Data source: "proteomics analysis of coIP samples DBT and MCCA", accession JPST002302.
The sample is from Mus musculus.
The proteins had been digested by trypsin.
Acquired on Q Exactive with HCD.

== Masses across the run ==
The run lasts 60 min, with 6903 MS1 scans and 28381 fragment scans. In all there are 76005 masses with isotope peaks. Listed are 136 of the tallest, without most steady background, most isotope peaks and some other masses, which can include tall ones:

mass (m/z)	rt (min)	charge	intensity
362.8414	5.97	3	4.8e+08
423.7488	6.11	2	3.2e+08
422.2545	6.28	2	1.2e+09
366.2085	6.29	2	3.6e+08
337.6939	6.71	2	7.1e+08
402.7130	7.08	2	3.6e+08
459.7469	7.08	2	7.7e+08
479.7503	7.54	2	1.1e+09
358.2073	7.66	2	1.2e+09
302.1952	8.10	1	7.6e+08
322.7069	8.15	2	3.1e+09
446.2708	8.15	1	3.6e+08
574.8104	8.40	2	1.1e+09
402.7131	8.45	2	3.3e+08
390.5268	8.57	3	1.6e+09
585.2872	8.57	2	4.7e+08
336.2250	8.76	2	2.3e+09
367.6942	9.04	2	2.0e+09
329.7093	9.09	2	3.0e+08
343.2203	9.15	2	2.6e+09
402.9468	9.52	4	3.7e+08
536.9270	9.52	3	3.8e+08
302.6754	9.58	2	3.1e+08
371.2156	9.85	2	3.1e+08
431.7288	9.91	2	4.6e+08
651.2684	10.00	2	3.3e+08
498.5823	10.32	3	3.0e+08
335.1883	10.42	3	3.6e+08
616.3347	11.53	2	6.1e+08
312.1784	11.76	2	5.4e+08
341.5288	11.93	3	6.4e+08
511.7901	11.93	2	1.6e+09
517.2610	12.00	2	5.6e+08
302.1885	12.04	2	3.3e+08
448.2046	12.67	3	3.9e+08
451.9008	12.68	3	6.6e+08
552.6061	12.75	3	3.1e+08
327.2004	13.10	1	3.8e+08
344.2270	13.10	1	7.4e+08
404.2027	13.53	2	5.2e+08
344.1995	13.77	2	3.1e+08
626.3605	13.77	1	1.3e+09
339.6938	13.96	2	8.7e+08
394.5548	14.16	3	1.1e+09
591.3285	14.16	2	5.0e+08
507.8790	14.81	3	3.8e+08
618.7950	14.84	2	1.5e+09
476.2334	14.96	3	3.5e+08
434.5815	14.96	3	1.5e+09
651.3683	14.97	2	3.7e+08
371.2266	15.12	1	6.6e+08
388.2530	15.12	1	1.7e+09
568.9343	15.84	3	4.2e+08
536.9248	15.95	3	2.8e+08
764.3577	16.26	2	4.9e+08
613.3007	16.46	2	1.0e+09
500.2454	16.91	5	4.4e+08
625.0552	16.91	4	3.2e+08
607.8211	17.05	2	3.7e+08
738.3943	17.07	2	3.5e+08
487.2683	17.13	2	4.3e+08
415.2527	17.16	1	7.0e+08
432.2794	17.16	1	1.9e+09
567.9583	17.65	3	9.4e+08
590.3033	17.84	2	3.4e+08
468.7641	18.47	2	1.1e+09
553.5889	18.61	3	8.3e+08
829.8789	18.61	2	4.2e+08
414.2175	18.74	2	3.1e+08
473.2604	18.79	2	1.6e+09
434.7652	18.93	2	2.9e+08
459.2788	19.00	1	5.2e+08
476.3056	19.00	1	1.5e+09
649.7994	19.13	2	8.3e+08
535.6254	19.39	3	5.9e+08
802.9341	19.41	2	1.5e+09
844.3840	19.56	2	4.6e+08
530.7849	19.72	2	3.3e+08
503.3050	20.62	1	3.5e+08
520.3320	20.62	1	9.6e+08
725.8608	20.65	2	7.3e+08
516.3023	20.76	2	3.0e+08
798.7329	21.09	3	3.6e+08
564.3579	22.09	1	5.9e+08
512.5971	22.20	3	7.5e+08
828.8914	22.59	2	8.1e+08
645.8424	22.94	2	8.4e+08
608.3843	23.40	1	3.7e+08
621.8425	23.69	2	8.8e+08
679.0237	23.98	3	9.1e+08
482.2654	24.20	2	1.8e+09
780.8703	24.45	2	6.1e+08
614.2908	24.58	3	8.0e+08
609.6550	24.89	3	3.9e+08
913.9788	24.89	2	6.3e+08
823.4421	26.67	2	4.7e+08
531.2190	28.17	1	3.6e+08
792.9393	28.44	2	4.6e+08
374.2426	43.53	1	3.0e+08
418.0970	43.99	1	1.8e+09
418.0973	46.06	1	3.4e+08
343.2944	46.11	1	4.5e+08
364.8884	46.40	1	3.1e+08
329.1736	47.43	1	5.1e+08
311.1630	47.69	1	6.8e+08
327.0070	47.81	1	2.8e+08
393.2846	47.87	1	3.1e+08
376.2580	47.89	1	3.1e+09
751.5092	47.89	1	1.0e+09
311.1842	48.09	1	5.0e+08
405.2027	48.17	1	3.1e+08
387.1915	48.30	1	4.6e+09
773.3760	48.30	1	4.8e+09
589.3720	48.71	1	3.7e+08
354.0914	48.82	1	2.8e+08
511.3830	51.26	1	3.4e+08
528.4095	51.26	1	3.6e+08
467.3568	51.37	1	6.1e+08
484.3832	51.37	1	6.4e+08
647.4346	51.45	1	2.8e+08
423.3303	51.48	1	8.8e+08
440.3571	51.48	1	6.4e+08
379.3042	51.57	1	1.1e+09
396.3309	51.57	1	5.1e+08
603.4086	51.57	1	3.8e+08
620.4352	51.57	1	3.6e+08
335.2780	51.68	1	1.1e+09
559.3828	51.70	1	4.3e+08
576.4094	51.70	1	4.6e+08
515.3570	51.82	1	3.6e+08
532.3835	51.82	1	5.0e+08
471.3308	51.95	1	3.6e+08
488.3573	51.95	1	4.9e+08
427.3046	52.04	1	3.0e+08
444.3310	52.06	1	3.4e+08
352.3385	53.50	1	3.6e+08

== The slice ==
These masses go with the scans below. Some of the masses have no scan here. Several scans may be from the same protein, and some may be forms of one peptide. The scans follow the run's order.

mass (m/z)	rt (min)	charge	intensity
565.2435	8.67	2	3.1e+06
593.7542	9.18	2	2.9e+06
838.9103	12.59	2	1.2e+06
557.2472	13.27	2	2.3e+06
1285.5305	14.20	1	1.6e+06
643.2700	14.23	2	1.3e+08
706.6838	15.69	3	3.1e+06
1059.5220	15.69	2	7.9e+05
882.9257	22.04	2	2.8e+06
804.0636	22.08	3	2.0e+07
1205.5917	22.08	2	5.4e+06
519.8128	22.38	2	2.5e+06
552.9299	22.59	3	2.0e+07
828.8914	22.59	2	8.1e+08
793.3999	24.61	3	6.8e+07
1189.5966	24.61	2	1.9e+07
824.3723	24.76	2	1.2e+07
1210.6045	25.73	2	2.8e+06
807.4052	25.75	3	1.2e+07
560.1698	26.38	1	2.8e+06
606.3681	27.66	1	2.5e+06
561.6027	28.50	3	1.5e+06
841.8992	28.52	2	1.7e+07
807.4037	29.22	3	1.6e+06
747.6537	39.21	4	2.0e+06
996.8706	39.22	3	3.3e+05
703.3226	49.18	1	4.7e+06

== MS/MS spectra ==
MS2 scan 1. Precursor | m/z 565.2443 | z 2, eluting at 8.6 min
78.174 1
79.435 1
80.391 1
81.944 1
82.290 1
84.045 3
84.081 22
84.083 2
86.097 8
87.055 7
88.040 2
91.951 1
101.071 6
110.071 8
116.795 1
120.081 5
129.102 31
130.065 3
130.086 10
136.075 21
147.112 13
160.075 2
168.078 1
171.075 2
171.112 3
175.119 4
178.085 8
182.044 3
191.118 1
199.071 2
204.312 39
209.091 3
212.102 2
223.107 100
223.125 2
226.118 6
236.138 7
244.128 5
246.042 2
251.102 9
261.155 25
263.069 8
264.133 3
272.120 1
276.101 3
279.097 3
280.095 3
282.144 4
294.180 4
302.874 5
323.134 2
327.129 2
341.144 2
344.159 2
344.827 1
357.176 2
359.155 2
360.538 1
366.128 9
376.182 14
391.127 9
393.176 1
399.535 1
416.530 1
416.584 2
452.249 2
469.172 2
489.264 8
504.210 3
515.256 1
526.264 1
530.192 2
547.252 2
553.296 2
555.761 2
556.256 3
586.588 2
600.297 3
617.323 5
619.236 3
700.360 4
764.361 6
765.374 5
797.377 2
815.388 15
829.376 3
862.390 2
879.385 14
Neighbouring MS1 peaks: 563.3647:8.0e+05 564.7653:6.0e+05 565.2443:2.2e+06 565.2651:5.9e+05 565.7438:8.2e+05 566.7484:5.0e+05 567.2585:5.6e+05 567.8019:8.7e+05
Peak identities: imm. Q-NH3 84.045, imm. K-NH3 84.081, imm. L/I 86.097, imm. N 87.055, imm. D 88.040, imm. Q 101.071, y1-H2O+ 129.102, y1-NH3+ 130.086, imm. Y 136.075, y1+ 147.112, a2+ 223.107, y2-NH3+ 244.128, b2+ 251.102, y2+ 261.155, int(DM[Oxidation]) 263.069, int(M[Oxidation]Q) 276.101, int(YD) 279.097, int(QID) 357.176, y3-NH3+ 359.155, b3+ 366.128, y3+ 376.182, int(DM[Oxidation]Q) 391.127, y4+ 489.264, int(DM[Oxidation]QI) 504.210, y5-NH3+ 600.297, y5+ 617.323, y6-CH4SO+ 700.360, y6+ 764.361, y7-CH4SO+ 815.388, y7+ 879.385
Peptide matches:
1. SYDM[Oxidation]QIDNK: very high
Source protein: Methylcrotonoyl-CoA carboxylase subunit alpha, mitochondrial (Mccc1, Q99MR8)

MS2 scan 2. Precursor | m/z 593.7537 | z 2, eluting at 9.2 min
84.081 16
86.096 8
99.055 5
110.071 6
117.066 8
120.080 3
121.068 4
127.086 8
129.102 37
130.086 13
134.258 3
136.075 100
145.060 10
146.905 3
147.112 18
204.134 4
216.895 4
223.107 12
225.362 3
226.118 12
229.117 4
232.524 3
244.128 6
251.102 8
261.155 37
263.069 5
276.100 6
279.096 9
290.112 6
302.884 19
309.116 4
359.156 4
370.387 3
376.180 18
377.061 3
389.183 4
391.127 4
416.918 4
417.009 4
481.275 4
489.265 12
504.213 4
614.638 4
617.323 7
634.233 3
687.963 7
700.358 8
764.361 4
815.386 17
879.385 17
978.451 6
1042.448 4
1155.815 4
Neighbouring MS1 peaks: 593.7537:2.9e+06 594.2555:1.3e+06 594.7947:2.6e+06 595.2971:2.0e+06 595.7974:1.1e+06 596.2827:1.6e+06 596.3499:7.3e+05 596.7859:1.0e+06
Compared with scan 1, the neutral mass is about 57.02 Da heavier. Recurring here: scan 1's y1+, y2+, y3+, y4+, y5+, y6+ and y7+.
Peak identities: imm. K-NH3 84.081, imm. L/I 86.096, a2+ 117.066, y1-H2O+ 129.102, y1-NH3+ 130.086, imm. Y 136.075, b2+ 145.060, y1+ 147.112, int(SY-CO) 223.107, int(ID) 229.117, y2-NH3+ 244.128, int(SY) 251.102, y2+ 261.155, int(DM[Oxidation]) 263.069, int(M[Oxidation]Q) 276.100, int(YD) 279.096, b3-H2O+ 290.112, y3-NH3+ 359.156, y3+ 376.180, int(M[Oxidation]QI) 389.183, int(DM[Oxidation]Q) 391.127, y4+ 489.265, int(DM[Oxidation]QI) 504.213, y5+ 617.323, y6-CH4SO+ 700.358, y6+ 764.361, y7-CH4SO+ 815.386, y7+ 879.385, y8-CH4SO+ 978.451, y8+ 1042.448
Peptide matches:
1. GSYDM[Oxidation]QIDNK: very high
Source protein: Methylcrotonoyl-CoA carboxylase subunit alpha, mitochondrial (Mccc1, Q99MR8)

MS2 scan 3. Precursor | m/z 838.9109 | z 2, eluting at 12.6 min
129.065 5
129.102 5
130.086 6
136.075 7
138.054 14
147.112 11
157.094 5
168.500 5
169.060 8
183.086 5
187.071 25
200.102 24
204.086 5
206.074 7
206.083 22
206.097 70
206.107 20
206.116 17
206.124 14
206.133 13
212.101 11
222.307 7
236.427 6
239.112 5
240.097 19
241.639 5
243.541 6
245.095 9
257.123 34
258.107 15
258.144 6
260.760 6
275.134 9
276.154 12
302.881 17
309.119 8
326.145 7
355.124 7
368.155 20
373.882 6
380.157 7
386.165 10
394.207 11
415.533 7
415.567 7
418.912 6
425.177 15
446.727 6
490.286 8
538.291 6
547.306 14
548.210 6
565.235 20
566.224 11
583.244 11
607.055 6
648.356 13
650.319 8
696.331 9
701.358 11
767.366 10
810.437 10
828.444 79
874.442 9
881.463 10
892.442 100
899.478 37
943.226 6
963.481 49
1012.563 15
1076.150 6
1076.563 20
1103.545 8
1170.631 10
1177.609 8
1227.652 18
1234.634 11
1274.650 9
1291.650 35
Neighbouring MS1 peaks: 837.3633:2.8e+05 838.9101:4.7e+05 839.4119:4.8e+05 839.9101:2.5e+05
Peak identities: int(GA) 129.065, y1-H2O+ 129.102, y1-NH3+ 130.086, y1+ 147.112, b2-H2O+ 169.060, b2+ 187.071, int(AQ) 200.102, b3-H2O+ 240.097, int(PM[Oxidation]) 245.095, int(GAQ) 257.123, b3+ 258.107, y2-H2O+ 258.144, y2+ 276.154, b4-H2O+ 368.155, b4+ 386.165, b5-H2O+ 425.177, y8++ 446.727, y4+ 490.286, y5+ 547.306, b7-H2O+ 583.244, y6+ 648.356, b8-H2O+ 696.331, y14-H2O++ 701.358, b9-H2O+ 767.366, y8-CH4SO+ 828.444, y8+ 892.442, y9-CH4SO+ 899.478, y9+ 963.481, y10-CH4SO+ 1012.563, y10+ 1076.563, y12-CH4SO+ 1170.631, y11+ 1177.609, y13-CH4SO+ 1227.652, y12+ 1234.634, y13+ 1291.650
Peptide matches:
1. EGAQGGTIAPM[Oxidation]TGTIEK: very high
Source protein: Methylcrotonoyl-CoA carboxylase subunit alpha, mitochondrial (Mccc1, Q99MR8)

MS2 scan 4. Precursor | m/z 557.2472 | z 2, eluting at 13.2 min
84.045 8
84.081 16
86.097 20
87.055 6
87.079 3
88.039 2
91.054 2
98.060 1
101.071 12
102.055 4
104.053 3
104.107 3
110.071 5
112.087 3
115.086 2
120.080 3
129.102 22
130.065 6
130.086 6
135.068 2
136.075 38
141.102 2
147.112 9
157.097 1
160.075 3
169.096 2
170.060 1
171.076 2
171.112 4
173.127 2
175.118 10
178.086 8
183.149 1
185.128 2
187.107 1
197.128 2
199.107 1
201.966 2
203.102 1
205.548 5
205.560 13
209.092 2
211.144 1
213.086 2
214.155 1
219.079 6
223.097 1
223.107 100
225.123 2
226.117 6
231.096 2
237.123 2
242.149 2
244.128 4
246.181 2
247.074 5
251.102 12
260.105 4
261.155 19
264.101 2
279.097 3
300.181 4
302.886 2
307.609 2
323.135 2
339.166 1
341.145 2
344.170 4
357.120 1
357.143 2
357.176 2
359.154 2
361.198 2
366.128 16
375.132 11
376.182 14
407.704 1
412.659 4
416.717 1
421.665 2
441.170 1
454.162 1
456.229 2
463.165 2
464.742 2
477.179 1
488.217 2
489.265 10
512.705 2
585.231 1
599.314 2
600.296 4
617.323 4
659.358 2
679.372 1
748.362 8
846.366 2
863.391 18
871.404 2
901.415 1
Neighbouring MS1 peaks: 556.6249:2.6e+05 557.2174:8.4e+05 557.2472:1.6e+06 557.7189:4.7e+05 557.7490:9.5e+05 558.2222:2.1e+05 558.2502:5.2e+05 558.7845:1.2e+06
Against scan 1, this peptide measures about 15.99 Da lighter. Shared peaks include scan 1's b2+, b3+, y1+, y2+, y3+, y4+ and y5+. Shifted by that mass: that scan's y6+ to 748.362, y7+ to 863.391.
Peak identities: imm. Q-NH3 84.045, imm. K-NH3 84.081, imm. L/I 86.097, imm. N 87.055, imm. D 88.039, imm. Q 101.071, imm. M 104.053, y1-H2O+ 129.102, y1-NH3+ 130.086, imm. Y 136.075, y1+ 147.112, int(QI-CO) 214.155, int(DM-CO) 219.079, a2+ 223.107, int(QI) 242.149, y2-NH3+ 244.128, int(DM) 247.074, b2+ 251.102, int(MQ) 260.105, y2+ 261.155, int(YD) 279.097, int(QID) 357.176, y3-NH3+ 359.154, b3+ 366.128, int(DMQ) 375.132, y3+ 376.182, int(DMQI) 488.217, y4+ 489.265, y5-H2O+ 599.314, y5-NH3+ 600.296, y5+ 617.323, y6+ 748.362, y7-NH3+ 846.366, y7+ 863.391
Peptide matches:
1. SYDMQIDNK: very high
Source protein: Methylcrotonoyl-CoA carboxylase subunit alpha, mitochondrial (Mccc1, Q99MR8)

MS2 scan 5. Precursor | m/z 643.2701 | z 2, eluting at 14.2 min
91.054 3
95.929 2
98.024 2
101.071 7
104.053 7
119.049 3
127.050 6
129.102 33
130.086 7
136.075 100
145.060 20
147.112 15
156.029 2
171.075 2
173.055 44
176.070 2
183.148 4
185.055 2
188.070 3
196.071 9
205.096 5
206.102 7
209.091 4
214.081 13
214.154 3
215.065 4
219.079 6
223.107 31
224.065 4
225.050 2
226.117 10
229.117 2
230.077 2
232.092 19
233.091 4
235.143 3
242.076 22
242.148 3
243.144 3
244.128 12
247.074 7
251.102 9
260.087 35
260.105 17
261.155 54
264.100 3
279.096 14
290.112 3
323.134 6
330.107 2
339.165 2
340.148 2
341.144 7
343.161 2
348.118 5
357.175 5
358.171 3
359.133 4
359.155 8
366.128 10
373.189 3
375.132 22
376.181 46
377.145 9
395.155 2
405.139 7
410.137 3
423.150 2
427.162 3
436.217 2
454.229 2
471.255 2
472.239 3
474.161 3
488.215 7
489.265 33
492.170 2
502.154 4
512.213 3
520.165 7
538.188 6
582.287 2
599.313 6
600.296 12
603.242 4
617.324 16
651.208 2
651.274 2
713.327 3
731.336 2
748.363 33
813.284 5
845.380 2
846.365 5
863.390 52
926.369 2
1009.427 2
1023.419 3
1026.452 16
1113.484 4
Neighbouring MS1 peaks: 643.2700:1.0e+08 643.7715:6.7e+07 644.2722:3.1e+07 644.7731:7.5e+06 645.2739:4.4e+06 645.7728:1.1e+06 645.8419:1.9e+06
Against scan 4, this peptide measures about 172.05 Da heavier. Recurring here: scan 4's y1+, y2+, y3+, y4+, y5+, y6+ and y7+. Shifted by that mass: that scan's b2+ to 423.150 (b4+ here).
Peak identities: imm. Q 101.071, imm. M 104.053, y1-H2O+ 129.102, y1-NH3+ 130.086, imm. Y 136.075, a2+ 145.060, y1+ 147.112, b2+ 173.055, int(QI-CO) 214.154, int(DM-CO) 219.079, int(SY-CO) 223.107, int(ID) 229.117, int(DN) 230.077, a3+ 232.092, int(SY-H2O) 233.091, b3-H2O+ 242.076, int(QI) 242.148, y2-H2O+ 243.144, y2-NH3+ 244.128, int(DM) 247.074, int(SY) 251.102, b3+ 260.087, int(MQ) 260.105, y2+ 261.155, int(YD) 279.096, int(IDN) 343.161, int(SYD-H2O) 348.118, int(QID) 357.175, y3-H2O+ 358.171, y3-NH3+ 359.155, int(SYD) 366.128, int(MQI) 373.189, int(DMQ) 375.132, y3+ 376.181, a4+ 395.155, b4-H2O+ 405.139, int(YDM) 410.137, b4+ 423.150, y4-H2O+ 471.255, y4-NH3+ 472.239, int(DMQI) 488.215, y4+ 489.265, b5-H2O+ 520.165, y5-H2O+ 599.313, y5-NH3+ 600.296, y5+ 617.324, b6-H2O+ 651.208, y6-NH3+ 731.336, y6+ 748.363, y7-H2O+ 845.380, y7-NH3+ 846.365, y7+ 863.390, y8-NH3+ 1009.427, y8+ 1026.452, y9+ 1113.484
Peptide matches:
1. DGSYDMQIDNK: very high
Source protein: Methylcrotonoyl-CoA carboxylase subunit alpha, mitochondrial (Mccc1, Q99MR8)

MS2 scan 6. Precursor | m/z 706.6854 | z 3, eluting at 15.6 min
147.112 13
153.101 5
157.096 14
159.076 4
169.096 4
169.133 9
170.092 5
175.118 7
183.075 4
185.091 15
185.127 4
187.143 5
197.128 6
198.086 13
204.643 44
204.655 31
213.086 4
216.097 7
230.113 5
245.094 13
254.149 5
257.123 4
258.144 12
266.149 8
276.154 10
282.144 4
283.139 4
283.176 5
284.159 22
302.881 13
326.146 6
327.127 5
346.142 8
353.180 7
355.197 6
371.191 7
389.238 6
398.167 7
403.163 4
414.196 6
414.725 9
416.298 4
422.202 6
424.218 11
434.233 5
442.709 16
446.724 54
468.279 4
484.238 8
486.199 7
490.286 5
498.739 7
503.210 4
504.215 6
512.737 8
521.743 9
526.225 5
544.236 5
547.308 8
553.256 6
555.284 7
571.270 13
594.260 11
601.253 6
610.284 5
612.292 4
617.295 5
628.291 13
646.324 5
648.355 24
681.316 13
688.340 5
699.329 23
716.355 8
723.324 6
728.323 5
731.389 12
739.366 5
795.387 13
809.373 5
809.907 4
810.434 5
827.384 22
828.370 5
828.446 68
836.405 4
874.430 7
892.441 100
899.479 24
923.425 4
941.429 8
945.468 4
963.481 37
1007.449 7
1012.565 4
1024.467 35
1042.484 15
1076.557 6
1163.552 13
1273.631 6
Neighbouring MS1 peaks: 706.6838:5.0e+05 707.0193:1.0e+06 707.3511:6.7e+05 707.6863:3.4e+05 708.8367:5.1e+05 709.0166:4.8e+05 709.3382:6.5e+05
Compared with scan 3, this peptide measures about 441.23 Da heavier. Recurring here: that scan's y2+, y4+, y5+, y6+, y8+, y8++, y9+ and y10+. Shifted by that mass: scan 3's b2+ to 628.291 (b7+ here), b3+ to 699.329 (b8+ here), b4+ to 827.384 (b9+ here).
Peak identities: y1+ 147.112, a2+ 157.096, int(SA) 159.076, int(AP) 169.096, int(PV-CO) 169.133, b2+ 185.091, int(IA) 185.127, int(PV) 197.128, int(GGT-H2O) 198.086, int(GGT) 216.097, int(PM[Oxidation]) 245.094, int(GAQ) 257.123, y2-H2O+ 258.144, b3-H2O+ 266.149, y2+ 276.154, b3+ 284.159, int(PM[Oxidation]T) 346.142, b4-H2O+ 353.180, int(PVSA) 355.197, b4+ 371.191, y3+ 389.238, int(PM[Oxidation]TG) 403.163, y8-CH4SO++ 414.725, b5-H2O+ 424.218, y8++ 446.724, int(PVSAE) 484.238, y4+ 490.286, y5+ 547.308, b6-H2O+ 553.256, b6+ 571.270, b7-H2O+ 610.284, int(PM[Oxidation]TGTI) 617.295, b7+ 628.291, y13++ 646.324, y6+ 648.355, b8-H2O+ 681.316, b8+ 699.329, y7-CH4SO+ 731.389, y7+ 795.387, b9-H2O+ 809.373, b9+ 827.384, y8-CH4SO+ 828.446, y18++ 874.430, y8+ 892.441, y9-CH4SO+ 899.479, b11-H2O+ 923.425, b11+ 941.429, y9-H2O+ 945.468, y9+ 963.481, y10-CH4SO+ 1012.565, b12-H2O+ 1024.467, b12+ 1042.484, y10+ 1076.557, y13-H2O+ 1273.631
Peptide matches:
1. SPVSAEGAQGGTIAPM[Oxidation]TGTIEK: very high
Source protein: Methylcrotonoyl-CoA carboxylase subunit alpha, mitochondrial (Mccc1, Q99MR8)

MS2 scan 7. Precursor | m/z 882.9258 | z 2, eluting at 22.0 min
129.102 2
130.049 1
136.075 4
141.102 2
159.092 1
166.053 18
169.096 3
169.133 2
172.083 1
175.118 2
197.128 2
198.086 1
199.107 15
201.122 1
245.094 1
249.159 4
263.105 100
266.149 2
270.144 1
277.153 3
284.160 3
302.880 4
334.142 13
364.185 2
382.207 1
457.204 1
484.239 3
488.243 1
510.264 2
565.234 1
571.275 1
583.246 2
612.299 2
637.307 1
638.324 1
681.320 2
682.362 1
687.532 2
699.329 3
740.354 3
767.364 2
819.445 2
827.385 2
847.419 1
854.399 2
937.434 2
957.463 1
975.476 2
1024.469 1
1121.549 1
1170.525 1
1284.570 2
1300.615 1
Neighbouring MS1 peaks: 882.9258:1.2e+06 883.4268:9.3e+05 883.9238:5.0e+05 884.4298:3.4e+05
Peak identities: imm. Y 136.075, int(AP-CO) 141.102, y1+ 166.053, int(AP) 169.096, int(PV-CO) 169.133, int(PV) 197.128, y2-CH4SO+ 199.107, int(LS) 201.122, y2-H2O+ 245.094, a2+ 249.159, y2+ 263.105, int(SPV-H2O) 266.149, y3-CH4SO+ 270.144, b2+ 277.153, int(SPV) 284.160, y3+ 334.142, b3+ 364.185, int(PVSAE) 484.239, b8+ 847.419, b10-H2O+ 957.463, b10+ 975.476, b14-H2O+ 1300.615
Peptide matches:
1. YLSPVSAEGAQGGTIAPM[Oxidation]: high
Source protein: Methylcrotonoyl-CoA carboxylase subunit alpha, mitochondrial (Mccc1, Q99MR8)

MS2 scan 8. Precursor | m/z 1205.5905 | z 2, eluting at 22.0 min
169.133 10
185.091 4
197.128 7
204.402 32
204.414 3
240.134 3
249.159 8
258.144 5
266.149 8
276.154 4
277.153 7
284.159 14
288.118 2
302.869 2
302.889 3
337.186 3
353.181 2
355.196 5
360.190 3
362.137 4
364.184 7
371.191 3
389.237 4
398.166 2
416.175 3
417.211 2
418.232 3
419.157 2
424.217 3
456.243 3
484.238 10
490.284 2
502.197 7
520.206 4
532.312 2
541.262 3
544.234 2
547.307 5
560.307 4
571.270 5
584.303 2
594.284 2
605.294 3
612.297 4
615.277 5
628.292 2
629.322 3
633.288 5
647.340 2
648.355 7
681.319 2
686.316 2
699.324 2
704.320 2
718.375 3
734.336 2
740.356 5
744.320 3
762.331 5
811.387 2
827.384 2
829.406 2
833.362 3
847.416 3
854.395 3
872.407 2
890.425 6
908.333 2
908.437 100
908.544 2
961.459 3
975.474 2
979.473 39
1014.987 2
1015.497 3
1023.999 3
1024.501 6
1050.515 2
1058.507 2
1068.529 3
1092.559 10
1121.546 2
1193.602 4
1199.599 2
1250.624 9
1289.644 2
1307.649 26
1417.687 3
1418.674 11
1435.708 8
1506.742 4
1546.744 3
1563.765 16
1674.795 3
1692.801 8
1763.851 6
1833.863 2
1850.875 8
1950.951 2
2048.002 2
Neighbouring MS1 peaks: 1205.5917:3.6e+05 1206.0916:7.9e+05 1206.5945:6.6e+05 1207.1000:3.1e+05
Relative to scan 6, the neutral mass is about 292.13 Da heavier. Recurring here: that scan's y2+, y3+, y4+, y5+ and y6+.
Peak identities: int(PV-CO) 169.133, int(SP) 185.091, int(PV) 197.128, a2+ 249.159, y2-H2O+ 258.144, int(SPV-H2O) 266.149, y2+ 276.154, b2+ 277.153, int(SPV) 284.159, int(SAE) 288.118, int(PVSA) 355.196, int(PM[Dioxidation]T) 362.137, b3+ 364.184, int(SPVS) 371.191, y3+ 389.237, int(PM[Dioxidation]TG) 419.157, int(PVSAE) 484.238, y4+ 490.284, int(PM[Dioxidation]TGT) 520.206, a5+ 532.312, int(PVSAEG) 541.262, y5+ 547.307, b5+ 560.307, b6-H2O+ 629.322, int(PM[Dioxidation]TGTI) 633.288, b6+ 647.340, y6+ 648.355, b7+ 718.375, y7+ 811.387, b8-H2O+ 829.406, b8+ 847.416, y8-H2O+ 890.425, y8+ 908.437, y9-H2O+ 961.459, b10+ 975.474, y9+ 979.473, y21-H2O++ 1014.987, y21-NH3++ 1015.497, y21++ 1023.999, y21++ isotope 1024.501, y22-H2O++ 1058.507, y10+ 1092.559, y11+ 1193.602, y12+ 1250.624, y13-H2O+ 1289.644, y13+ 1307.649, y14-H2O+ 1417.687, y14-NH3+ 1418.674, y14+ 1435.708, y15+ 1506.742, y16-NH3+ 1546.744, y16+ 1563.765, y17-H2O+ 1674.795, y17+ 1692.801, y18+ 1763.851, y19-NH3+ 1833.863, y19+ 1850.875
Peptide matches:
1. YLSPVSAEGAQGGTIAPM[Dioxidation]TGTIEK: high
Source protein: Methylcrotonoyl-CoA carboxylase subunit alpha, mitochondrial (Mccc1, Q99MR8)

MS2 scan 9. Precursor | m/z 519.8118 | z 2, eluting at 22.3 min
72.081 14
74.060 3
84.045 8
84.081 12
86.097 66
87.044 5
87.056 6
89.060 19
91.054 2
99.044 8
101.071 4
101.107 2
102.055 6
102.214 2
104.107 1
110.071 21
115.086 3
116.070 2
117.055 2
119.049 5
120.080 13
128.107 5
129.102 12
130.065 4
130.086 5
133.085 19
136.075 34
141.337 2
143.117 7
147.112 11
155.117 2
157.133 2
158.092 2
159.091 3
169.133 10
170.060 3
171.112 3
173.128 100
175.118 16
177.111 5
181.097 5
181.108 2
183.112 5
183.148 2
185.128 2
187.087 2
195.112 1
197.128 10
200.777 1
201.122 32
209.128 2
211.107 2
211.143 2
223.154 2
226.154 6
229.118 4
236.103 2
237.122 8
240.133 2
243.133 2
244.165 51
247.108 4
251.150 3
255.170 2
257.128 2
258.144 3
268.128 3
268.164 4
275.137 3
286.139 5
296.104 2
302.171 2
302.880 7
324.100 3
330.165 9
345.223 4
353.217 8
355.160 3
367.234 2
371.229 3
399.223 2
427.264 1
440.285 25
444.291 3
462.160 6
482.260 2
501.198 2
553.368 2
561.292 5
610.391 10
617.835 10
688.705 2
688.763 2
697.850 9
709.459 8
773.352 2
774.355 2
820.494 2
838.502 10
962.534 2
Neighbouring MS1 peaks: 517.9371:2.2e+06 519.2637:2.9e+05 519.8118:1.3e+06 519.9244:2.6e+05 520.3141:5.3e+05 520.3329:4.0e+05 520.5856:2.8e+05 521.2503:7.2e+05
Peak identities: imm. V 72.081, imm. E-H2O 84.045, imm. K-NH3 84.081, imm. L/I 86.097, imm. K 101.107, imm. E 102.055, y1-H2O+ 129.102, y1-NH3+ 130.086, int(GI-CO) 143.117, y1+ 147.112, int(PV-CO) 169.133, int(GI) 171.112, a2+ 173.128, b2-H2O+ 183.112, int(IP-CO) 183.148, int(PV) 197.128, b2+ 201.122, int(EV-H2O) 211.107, int(IP) 211.143, y2-H2O+ 226.154, int(EV) 229.118, int(IE) 243.133, y2+ 244.165, int(EVG-H2O) 268.128, int(GIP) 268.164, int(EVG) 286.139, a3+ 302.171, b3+ 330.165, int(VGIP) 367.234, int(IEVG) 399.223, y4+ 440.285, y5+ 553.368, y6+ 610.391, y7+ 709.459, y8-H2O+ 820.494, y8+ 838.502
Peptide matches:
1. SIEVGIPVPK: very high
Source protein: Methylcrotonoyl-CoA carboxylase subunit alpha, mitochondrial (Mccc1, Q99MR8)

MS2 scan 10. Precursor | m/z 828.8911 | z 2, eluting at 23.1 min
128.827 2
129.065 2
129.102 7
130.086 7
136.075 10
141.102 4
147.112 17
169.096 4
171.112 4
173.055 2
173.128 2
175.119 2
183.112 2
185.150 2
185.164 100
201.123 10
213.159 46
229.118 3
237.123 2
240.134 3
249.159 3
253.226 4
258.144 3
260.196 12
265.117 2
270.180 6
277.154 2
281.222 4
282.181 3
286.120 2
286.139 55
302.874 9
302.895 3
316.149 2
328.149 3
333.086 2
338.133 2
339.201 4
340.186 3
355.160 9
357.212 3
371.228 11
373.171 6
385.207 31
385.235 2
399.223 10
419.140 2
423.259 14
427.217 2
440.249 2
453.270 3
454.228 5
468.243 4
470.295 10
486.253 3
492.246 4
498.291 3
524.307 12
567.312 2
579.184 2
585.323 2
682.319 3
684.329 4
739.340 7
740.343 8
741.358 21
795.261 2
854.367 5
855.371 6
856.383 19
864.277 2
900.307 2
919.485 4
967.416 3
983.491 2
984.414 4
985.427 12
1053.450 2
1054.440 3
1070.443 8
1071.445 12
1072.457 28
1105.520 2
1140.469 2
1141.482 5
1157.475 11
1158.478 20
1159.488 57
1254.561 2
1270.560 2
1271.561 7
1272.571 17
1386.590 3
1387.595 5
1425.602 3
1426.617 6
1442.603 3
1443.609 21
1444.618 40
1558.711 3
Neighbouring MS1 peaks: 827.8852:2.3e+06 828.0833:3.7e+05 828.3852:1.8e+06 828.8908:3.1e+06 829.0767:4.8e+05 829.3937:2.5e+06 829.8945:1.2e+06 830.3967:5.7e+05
Peak identities: y1-H2O+ 129.102, y1-NH3+ 130.086, imm. Y 136.075, y1+ 147.112, int(LG) 171.112, int(GD) 173.055, int(LS-CO) 173.128, int(LS-H2O) 183.112, a2+ 185.164, int(LS) 201.123, b2+ 213.159, int(DL) 229.118, int(TY-CO) 237.123, int(YL-CO) 249.159, y2+ 260.196, int(TY) 265.117, b3+ 270.180, int(YL) 277.154, int(LGD) 286.139, int(DLS) 316.149, int(DGC[Carbamidomethyl]) 333.086, a4+ 357.212, int(GDLS) 373.171, b4+ 385.207, int(LGDL) 399.223, int(SSED) 419.140, y3+ 423.259, a5+ 470.295, b5+ 498.291, y4+ 524.307, b6-H2O+ 567.312, b6+ 585.323, y5+ 684.329, y6+ 741.358, y7+ 856.383, y8-H2O+ 967.416, y8+ 985.427, y9-H2O+ 1054.440, y9+ 1072.457, y10-H2O+ 1141.482, y10+ 1159.488, y11-H2O+ 1254.561, y11+ 1272.571, y12+ 1387.595, y13-H2O+ 1426.617, y13+ 1444.618
Peptide matches:
1. VLGDLSSEDGC[Carbamidomethyl]TYLK: very high
Source protein: Methylcrotonoyl-CoA carboxylase subunit alpha, mitochondrial (Mccc1, Q99MR8)

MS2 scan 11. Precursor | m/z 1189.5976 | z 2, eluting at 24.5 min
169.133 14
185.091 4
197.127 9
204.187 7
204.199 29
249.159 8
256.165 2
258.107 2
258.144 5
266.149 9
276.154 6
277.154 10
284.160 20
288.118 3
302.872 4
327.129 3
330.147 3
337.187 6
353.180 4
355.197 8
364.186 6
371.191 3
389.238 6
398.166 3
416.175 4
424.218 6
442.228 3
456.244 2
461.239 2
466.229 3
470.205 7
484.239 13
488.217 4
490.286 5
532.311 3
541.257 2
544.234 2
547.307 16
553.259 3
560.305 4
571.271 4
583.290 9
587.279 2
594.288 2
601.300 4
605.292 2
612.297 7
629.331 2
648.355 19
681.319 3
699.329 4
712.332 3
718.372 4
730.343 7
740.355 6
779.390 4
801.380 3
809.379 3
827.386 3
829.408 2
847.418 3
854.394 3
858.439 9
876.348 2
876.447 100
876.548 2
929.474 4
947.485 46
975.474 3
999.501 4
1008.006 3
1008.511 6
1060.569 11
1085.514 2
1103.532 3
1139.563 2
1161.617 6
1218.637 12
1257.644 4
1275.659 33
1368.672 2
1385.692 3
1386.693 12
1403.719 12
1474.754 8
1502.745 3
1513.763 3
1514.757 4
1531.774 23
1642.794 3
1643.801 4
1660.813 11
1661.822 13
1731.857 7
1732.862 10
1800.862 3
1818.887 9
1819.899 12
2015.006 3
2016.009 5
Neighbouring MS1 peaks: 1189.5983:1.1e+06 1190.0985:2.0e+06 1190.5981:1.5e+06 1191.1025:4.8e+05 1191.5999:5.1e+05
Against scan 8, the neutral mass is about 31.99 Da lighter. Recurring here: that scan's b7+, b8+, b10+, y2+, y3+, y4+, y5+ and y6+. Shifted by that mass: that scan's y7+ to 779.390, y8+ to 876.447, y9+ to 947.485, y10+ to 1060.569, y11+ to 1161.617.
Peak identities: int(PV-CO) 169.133, int(SP) 185.091, int(PV) 197.127, a2+ 249.159, int(AEG) 258.107, y2-H2O+ 258.144, int(SPV-H2O) 266.149, y2+ 276.154, b2+ 277.154, int(SPV) 284.160, int(SAE) 288.118, int(PMT) 330.147, int(PVSA) 355.197, b3+ 364.186, int(SPVS) 371.191, y3+ 389.238, b4+ 461.239, int(PVSAE) 484.239, int(PMTGT) 488.217, y4+ 490.286, a5+ 532.311, int(PVSAEG) 541.257, y5+ 547.307, b5+ 560.305, int(PMTGTI) 601.300, b6-H2O+ 629.331, y6+ 648.355, b7+ 718.372, y7+ 779.390, b8-H2O+ 829.408, b8+ 847.418, y8-H2O+ 858.439, y8+ 876.447, y9-H2O+ 929.474, y9+ 947.485, b10+ 975.474, y21-NH3++ 999.501, y21++ 1008.006, y21++ isotope 1008.511, y10+ 1060.569, b11-H2O+ 1085.514, b11+ 1103.532, y11+ 1161.617, y12+ 1218.637, y13-H2O+ 1257.644, y13+ 1275.659, y14-NH3+ 1386.693, y14+ 1403.719, y15+ 1474.754, b16+ 1502.745, y16-H2O+ 1513.763, y16-NH3+ 1514.757, y16+ 1531.774, y17-H2O+ 1642.794, y17-NH3+ 1643.801, y17+ 1660.813, y17+ isotope 1661.822, y18+ 1731.857, y18+ isotope 1732.862, y19-H2O+ 1800.862, y19+ 1818.887, y19+ isotope 1819.899, y21+ 2015.006, y21+ isotope 2016.009
Peptide matches:
1. YLSPVSAEGAQGGTIAPMTGTIEK: very high
Source protein: Methylcrotonoyl-CoA carboxylase subunit alpha, mitochondrial (Mccc1, Q99MR8)

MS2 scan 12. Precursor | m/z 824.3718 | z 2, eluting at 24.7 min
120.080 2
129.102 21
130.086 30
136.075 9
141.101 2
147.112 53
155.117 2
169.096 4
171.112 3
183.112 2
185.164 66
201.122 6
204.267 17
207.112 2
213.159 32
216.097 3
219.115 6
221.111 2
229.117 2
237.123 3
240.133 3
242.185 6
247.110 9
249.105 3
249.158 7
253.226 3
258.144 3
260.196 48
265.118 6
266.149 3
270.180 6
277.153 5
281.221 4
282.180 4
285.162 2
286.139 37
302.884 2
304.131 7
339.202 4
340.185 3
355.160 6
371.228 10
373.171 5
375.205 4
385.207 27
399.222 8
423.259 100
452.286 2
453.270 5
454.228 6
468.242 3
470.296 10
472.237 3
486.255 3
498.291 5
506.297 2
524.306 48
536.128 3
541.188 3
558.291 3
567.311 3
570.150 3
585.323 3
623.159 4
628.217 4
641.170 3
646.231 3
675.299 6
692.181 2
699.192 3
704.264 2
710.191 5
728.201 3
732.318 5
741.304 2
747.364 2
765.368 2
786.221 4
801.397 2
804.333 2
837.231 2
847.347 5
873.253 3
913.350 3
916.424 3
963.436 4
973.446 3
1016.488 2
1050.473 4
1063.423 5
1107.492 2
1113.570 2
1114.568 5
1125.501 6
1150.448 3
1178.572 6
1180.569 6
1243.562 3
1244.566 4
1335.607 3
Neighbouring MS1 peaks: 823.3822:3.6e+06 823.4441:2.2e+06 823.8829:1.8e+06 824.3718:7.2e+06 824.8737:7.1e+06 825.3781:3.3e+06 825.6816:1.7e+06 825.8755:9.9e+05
Against scan 10, the neutral mass is about 9.04 Da lighter. Shared peaks include that scan's b3+, b4+, b5+, b6+, y1+, y2+, y3+ and y4+. Shifted by that mass: that scan's y5+ to 675.299, y6+ to 732.318, y7+ to 847.347, y9+ to 1063.423, y10+ to 1150.448.
Peak identities: y1-H2O+ 129.102, y1-NH3+ 130.086, imm. Y 136.075, y1+ 147.112, int(LG) 171.112, int(LS-H2O) 183.112, a2+ 185.164, int(LS) 201.122, b2+ 213.159, int(DL) 229.117, int(TY-CO) 237.123, a3+ 242.185, int(YL-CO) 249.158, y2+ 260.196, int(TY) 265.118, b3+ 270.180, int(YL) 277.153, int(LGD) 286.139, int(GDLS) 373.171, b4+ 385.207, int(LGDL) 399.222, y3+ 423.259, a5+ 470.296, b5+ 498.291, y4-H2O+ 506.297, y4+ 524.306, b6-H2O+ 567.311, b6+ 585.323, y5+ 675.299, y6+ 732.318, b8+ 801.397, y7+ 847.347, b9+ 916.424, b10+ 973.446, y9+ 1063.423, y10+ 1150.448
Peptide matches:
1. VLGDLSSEDGC[Trioxidation]TYLK: high
Source protein: Methylcrotonoyl-CoA carboxylase subunit alpha, mitochondrial (Mccc1, Q99MR8)

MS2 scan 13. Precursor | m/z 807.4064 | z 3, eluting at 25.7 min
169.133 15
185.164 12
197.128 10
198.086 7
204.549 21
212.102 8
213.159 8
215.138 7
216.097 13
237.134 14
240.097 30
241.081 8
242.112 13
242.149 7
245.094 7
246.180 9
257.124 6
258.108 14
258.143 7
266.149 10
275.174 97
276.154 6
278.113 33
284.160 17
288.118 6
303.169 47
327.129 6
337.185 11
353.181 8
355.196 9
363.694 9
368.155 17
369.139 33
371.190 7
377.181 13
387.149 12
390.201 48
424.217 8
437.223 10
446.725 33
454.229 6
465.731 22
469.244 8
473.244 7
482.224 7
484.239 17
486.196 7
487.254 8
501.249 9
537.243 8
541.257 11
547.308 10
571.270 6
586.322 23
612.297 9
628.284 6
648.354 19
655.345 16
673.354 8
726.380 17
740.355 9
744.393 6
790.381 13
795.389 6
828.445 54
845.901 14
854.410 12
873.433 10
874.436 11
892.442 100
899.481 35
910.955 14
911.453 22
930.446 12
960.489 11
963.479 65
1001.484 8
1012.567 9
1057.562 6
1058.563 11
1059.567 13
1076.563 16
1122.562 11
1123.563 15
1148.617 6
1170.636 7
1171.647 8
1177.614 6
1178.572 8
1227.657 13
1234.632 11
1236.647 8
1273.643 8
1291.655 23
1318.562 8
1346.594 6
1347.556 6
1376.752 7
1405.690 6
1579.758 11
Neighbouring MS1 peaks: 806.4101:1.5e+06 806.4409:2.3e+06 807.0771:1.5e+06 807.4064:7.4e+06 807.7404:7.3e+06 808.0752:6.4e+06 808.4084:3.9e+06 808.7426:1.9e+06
Relative to scan 11, the neutral mass is about 42.02 Da heavier. Shared peaks include that scan's y2+, y5+ and y6+.
Peak identities: int(PV-CO) 169.133, int(PV) 197.128, int(GGT-H2O) 198.086, int(TI) 215.138, int(GGT) 216.097, y4-NH3++ 237.134, int(AEG-H2O) 240.097, int(PM[Oxidation]) 245.094, int(GAQ) 257.124, int(AEG) 258.108, y2-H2O+ 258.143, int(SPV-H2O) 266.149, a2+ 275.174, y2+ 276.154, int(SPV) 284.160, int(SAE) 288.118, b2+ 303.169, int(PVSA) 355.196, int(SPVS) 371.190, b3+ 390.201, y8++ 446.725, b4-H2O+ 469.244, int(PVSAE) 484.239, b4+ 487.254, int(PVSAEG) 541.257, y5+ 547.308, b5+ 586.322, y6+ 648.354, b6-H2O+ 655.345, b6+ 673.354, b7-H2O+ 726.380, b7+ 744.393, y7+ 795.389, y8-CH4SO+ 828.445, b8+ 873.433, b8+ isotope 874.436, y8+ 892.442, y9-CH4SO+ 899.481, b9+ 930.446, y9+ 963.479, b10+ 1001.484, y10-CH4SO+ 1012.567, y10+ 1076.563, y12-CH4SO+ 1170.636, y12-CH4SO+ isotope 1171.647, y11+ 1177.614, y13-CH4SO+ 1227.657, y12+ 1234.632, y13-H2O+ 1273.643, y13+ 1291.655
Peptide matches:
1. [Delta:H(2)C(2)]-YLSPVSAEGAQGGTIAPM[Oxidation]TGTIEK: high
Source protein: Methylcrotonoyl-CoA carboxylase subunit alpha, mitochondrial (Mccc1, Q99MR8)

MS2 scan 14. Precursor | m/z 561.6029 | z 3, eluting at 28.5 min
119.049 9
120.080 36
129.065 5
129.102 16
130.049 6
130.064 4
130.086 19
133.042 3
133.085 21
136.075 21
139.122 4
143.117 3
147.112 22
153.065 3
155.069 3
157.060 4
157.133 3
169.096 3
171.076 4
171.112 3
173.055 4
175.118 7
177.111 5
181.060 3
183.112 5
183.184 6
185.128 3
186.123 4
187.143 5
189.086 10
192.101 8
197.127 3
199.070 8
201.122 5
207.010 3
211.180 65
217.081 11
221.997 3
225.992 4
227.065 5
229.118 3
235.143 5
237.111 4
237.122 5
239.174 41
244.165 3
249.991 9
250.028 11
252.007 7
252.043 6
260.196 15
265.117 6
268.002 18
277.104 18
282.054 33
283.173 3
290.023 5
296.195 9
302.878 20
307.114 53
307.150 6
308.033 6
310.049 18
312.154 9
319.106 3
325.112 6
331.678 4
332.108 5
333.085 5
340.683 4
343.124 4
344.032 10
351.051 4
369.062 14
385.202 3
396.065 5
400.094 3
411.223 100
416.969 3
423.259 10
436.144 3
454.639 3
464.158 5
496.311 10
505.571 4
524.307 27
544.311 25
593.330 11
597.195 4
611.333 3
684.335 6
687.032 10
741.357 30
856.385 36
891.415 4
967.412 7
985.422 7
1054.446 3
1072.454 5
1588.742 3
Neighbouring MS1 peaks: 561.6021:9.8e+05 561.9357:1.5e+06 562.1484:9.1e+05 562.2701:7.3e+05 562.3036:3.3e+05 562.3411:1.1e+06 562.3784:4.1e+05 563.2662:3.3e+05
Compared with scan 10, this peptide measures about 26.02 Da heavier. Shared peaks include scan 10's y1+, y2+, y3+, y5+, y6+, y7+, y8+ and y9+. Moved by the same mass: scan 10's b2+ to 239.174, b3+ to 296.195, b4+ to 411.223, b5+ to 524.307, b6+ to 611.333.
Peak identities: y1-H2O+ 129.102, y1-NH3+ 130.086, imm. C(cam) 133.042, imm. Y 136.075, int(LG-CO) 143.117, y1+ 147.112, int(LG) 171.112, int(GD) 173.055, int(LS-H2O) 183.112, int(SE-CO) 189.086, int(SE-H2O) 199.070, int(LS) 201.122, a2+ 211.180, int(SE) 217.081, int(DL) 229.118, int(TY-CO) 237.122, b2+ 239.174, y2+ 260.196, int(TY) 265.117, b3+ 296.195, int(GC[Carbamidomethyl]T) 319.106, int(SED) 332.108, int(DGC[Carbamidomethyl]) 333.085, b4+ 411.223, y3+ 423.259, a5+ 496.311, b5+ 524.307, b6-H2O+ 593.330, b6+ 611.333, y5+ 684.335, y6+ 741.357, y7+ 856.385, y8-H2O+ 967.412, y8+ 985.422, y9-H2O+ 1054.446, y9+ 1072.454
Peptide matches:
1. [Delta:H(2)C(2)]-VLGDLSSEDGC[Carbamidomethyl]TYLK: high
Source protein: Methylcrotonoyl-CoA carboxylase subunit alpha, mitochondrial (Mccc1, Q99MR8)

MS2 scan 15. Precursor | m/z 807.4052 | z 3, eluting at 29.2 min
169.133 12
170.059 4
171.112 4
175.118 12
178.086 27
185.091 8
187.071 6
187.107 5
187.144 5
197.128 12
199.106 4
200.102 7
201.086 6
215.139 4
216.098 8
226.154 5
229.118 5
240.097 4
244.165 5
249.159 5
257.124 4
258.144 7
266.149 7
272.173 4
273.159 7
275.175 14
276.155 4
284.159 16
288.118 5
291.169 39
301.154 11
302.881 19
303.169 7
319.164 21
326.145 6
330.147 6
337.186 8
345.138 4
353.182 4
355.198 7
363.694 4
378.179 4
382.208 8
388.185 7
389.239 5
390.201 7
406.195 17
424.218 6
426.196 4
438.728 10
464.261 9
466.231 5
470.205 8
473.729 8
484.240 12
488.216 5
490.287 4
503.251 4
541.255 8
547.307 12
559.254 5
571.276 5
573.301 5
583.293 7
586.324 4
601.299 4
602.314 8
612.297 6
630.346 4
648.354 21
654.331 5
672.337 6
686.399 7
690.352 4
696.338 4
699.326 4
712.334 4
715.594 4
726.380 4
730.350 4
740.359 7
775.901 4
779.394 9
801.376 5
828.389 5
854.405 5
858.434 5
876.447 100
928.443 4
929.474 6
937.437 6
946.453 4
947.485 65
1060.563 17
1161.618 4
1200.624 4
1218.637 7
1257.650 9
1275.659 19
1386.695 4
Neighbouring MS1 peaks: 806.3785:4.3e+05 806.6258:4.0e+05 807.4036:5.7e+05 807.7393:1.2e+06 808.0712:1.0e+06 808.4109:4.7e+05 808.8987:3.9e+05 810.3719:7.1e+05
Compared with scan 11, this peptide measures about 42.01 Da heavier. Recurring here: that scan's y6+, y7+, y8+, y9+, y10+, y11+, y12+ and y13+. Moved by the same mass: that scan's b2+ to 319.164, b3+ to 406.195, b4+ to 503.251, b5+ to 602.314.
Peak identities: int(PV-CO) 169.133, a1+ 178.086, int(SP) 185.091, int(EG) 187.071, int(VS) 187.107, int(TI-CO) 187.144, int(PV) 197.128, int(AQ) 200.102, int(AE) 201.086, int(TI) 215.139, int(GGT) 216.098, int(GAQ) 257.124, y2-H2O+ 258.144, int(SPV-H2O) 266.149, y2+ 276.155, int(SPV) 284.159, int(SAE) 288.118, a2+ 291.169, b2-H2O+ 301.154, b2+ 319.164, int(PMT) 330.147, int(SAEG) 345.138, int(PVSA) 355.198, b3-H2O+ 388.185, y3+ 389.239, y7++ 390.201, b3+ 406.195, y8++ 438.728, int(PVSAE) 484.240, int(PMTGT) 488.216, y4+ 490.287, b4+ 503.251, y5+ 547.307, int(PMTGTI) 601.299, b5+ 602.314, y6-H2O+ 630.346, y6+ 648.354, y21+++ 672.337, y7+ 779.394, y8-H2O+ 858.434, y8+ 876.447, b9-H2O+ 928.443, y9-H2O+ 929.474, b9+ 946.453, y9+ 947.485, y10+ 1060.563, y11+ 1161.618, y12-H2O+ 1200.624, y12+ 1218.637, y13-H2O+ 1257.650, y13+ 1275.659, y14-NH3+ 1386.695
Peptide matches:
1. [Acetyl]-YLSPVSAEGAQGGTIAPMTGTIEK: high
Source protein: Methylcrotonoyl-CoA carboxylase subunit alpha, mitochondrial (Mccc1, Q99MR8)

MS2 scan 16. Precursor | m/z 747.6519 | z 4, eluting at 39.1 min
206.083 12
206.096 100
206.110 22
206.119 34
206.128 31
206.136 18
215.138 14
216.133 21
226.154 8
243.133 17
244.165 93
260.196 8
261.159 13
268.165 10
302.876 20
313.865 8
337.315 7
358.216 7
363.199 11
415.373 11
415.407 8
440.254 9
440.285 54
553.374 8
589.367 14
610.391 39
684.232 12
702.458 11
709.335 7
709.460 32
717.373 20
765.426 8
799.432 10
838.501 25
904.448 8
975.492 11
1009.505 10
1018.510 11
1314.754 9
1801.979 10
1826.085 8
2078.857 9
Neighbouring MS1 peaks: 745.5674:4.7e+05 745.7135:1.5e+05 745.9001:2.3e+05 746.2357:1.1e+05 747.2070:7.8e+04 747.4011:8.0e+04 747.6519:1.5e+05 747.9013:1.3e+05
Peak identities: int(IE-CO) 215.138, b2+ 216.133, y2-H2O+ 226.154, int(IE) 243.133, y2+ 244.165, int(FI) 261.159, int(GIP) 268.165, b3+ 363.199, y4+ 440.285, y5+ 553.374, b5+ 589.367, y6+ 610.391, b6+ 702.458, y7+ 709.460, b14-H2O++ 799.432, y8+ 838.501, b18-H2O++ 1009.505, b18++ 1018.510
Peptide matches:
1. SKFILLDNTVHLFSM[Oxidation]EGSIEVGIPVPK at M+1: low
2. SKFILLDN[Deamidated]TVHLFSM[Oxidation]EGSIEVGIPVPK: very low
A deamidated peptide is hard to tell from a heavier isotope of the unmodified one.
Source protein: Methylcrotonoyl-CoA carboxylase subunit alpha, mitochondrial (Mccc1, Q99MR8)

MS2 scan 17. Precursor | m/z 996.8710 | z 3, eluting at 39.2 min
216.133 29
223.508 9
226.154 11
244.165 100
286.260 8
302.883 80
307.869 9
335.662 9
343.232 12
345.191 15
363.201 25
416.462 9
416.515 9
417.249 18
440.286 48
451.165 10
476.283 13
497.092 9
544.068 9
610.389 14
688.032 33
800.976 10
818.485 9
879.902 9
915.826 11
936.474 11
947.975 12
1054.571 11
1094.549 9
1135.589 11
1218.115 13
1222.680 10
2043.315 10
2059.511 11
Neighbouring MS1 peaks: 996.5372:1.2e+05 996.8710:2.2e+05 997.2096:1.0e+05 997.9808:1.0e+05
Peak identities: b2+ 216.133, y2-H2O+ 226.154, y2+ 244.165, y3+ 343.232, b3-H2O+ 345.191, b3+ 363.201, y4+ 440.286, b4+ 476.283, y6+ 610.389
Peptide matches:
1. SKFILLDNTVHLFSM[Oxidation]EGSIEVGIPVPK at M+2: high
Source protein: Methylcrotonoyl-CoA carboxylase subunit alpha, mitochondrial (Mccc1, Q99MR8)

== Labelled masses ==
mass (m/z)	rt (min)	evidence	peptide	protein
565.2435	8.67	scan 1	SYDM[Oxidation]QIDNK	Mccc1
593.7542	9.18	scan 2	GSYDM[Oxidation]QIDNK	Mccc1
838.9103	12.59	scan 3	EGAQGGTIAPM[Oxidation]TGTIEK	Mccc1
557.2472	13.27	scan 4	SYDMQIDNK	Mccc1
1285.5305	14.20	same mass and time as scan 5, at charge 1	DGSYDMQIDNK	Mccc1
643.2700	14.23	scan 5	DGSYDMQIDNK	Mccc1
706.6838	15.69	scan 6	SPVSAEGAQGGTIAPM[Oxidation]TGTIEK	Mccc1
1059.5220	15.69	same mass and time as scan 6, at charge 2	SPVSAEGAQGGTIAPM[Oxidation]TGTIEK	Mccc1
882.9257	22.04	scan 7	YLSPVSAEGAQGGTIAPM[Oxidation]	Mccc1
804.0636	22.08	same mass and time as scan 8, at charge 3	YLSPVSAEGAQGGTIAPM[Dioxidation]TGTIEK	Mccc1
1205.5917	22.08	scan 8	YLSPVSAEGAQGGTIAPM[Dioxidation]TGTIEK	Mccc1
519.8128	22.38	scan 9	SIEVGIPVPK	Mccc1
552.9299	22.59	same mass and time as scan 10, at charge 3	VLGDLSSEDGC[Carbamidomethyl]TYLK	Mccc1
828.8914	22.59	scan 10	VLGDLSSEDGC[Carbamidomethyl]TYLK	Mccc1
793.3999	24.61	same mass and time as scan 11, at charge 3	YLSPVSAEGAQGGTIAPMTGTIEK	Mccc1
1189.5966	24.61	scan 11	YLSPVSAEGAQGGTIAPMTGTIEK	Mccc1
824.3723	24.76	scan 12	VLGDLSSEDGC[Trioxidation]TYLK	Mccc1
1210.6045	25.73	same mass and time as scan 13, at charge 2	[Delta:H(2)C(2)]-YLSPVSAEGAQGGTIAPM[Oxidation]TGTIEK	Mccc1
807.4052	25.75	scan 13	[Delta:H(2)C(2)]-YLSPVSAEGAQGGTIAPM[Oxidation]TGTIEK	Mccc1
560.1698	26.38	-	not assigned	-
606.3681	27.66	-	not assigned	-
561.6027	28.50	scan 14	[Delta:H(2)C(2)]-VLGDLSSEDGC[Carbamidomethyl]TYLK	Mccc1
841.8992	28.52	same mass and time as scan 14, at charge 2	[Delta:H(2)C(2)]-VLGDLSSEDGC[Carbamidomethyl]TYLK	Mccc1
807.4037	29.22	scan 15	[Acetyl]-YLSPVSAEGAQGGTIAPMTGTIEK	Mccc1
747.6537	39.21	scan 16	SKFILLDNTVHLFSM[Oxidation]EGSIEVGIPVPK at M+1 (uncertain)	Mccc1
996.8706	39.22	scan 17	SKFILLDNTVHLFSM[Oxidation]EGSIEVGIPVPK at M+2	Mccc1
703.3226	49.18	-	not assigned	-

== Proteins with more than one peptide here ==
- Scans 1, 2, 3, 4, 5, 6, 7, 8, 9, 10, 11, 12, 13, 14, 15, 16 and 17: 10 peptides of Methylcrotonoyl-CoA carboxylase subunit alpha, mitochondrial (Mccc1, Q99MR8). These scans cover residues 567-577, 581-595 and 605-655 of its 717 residues.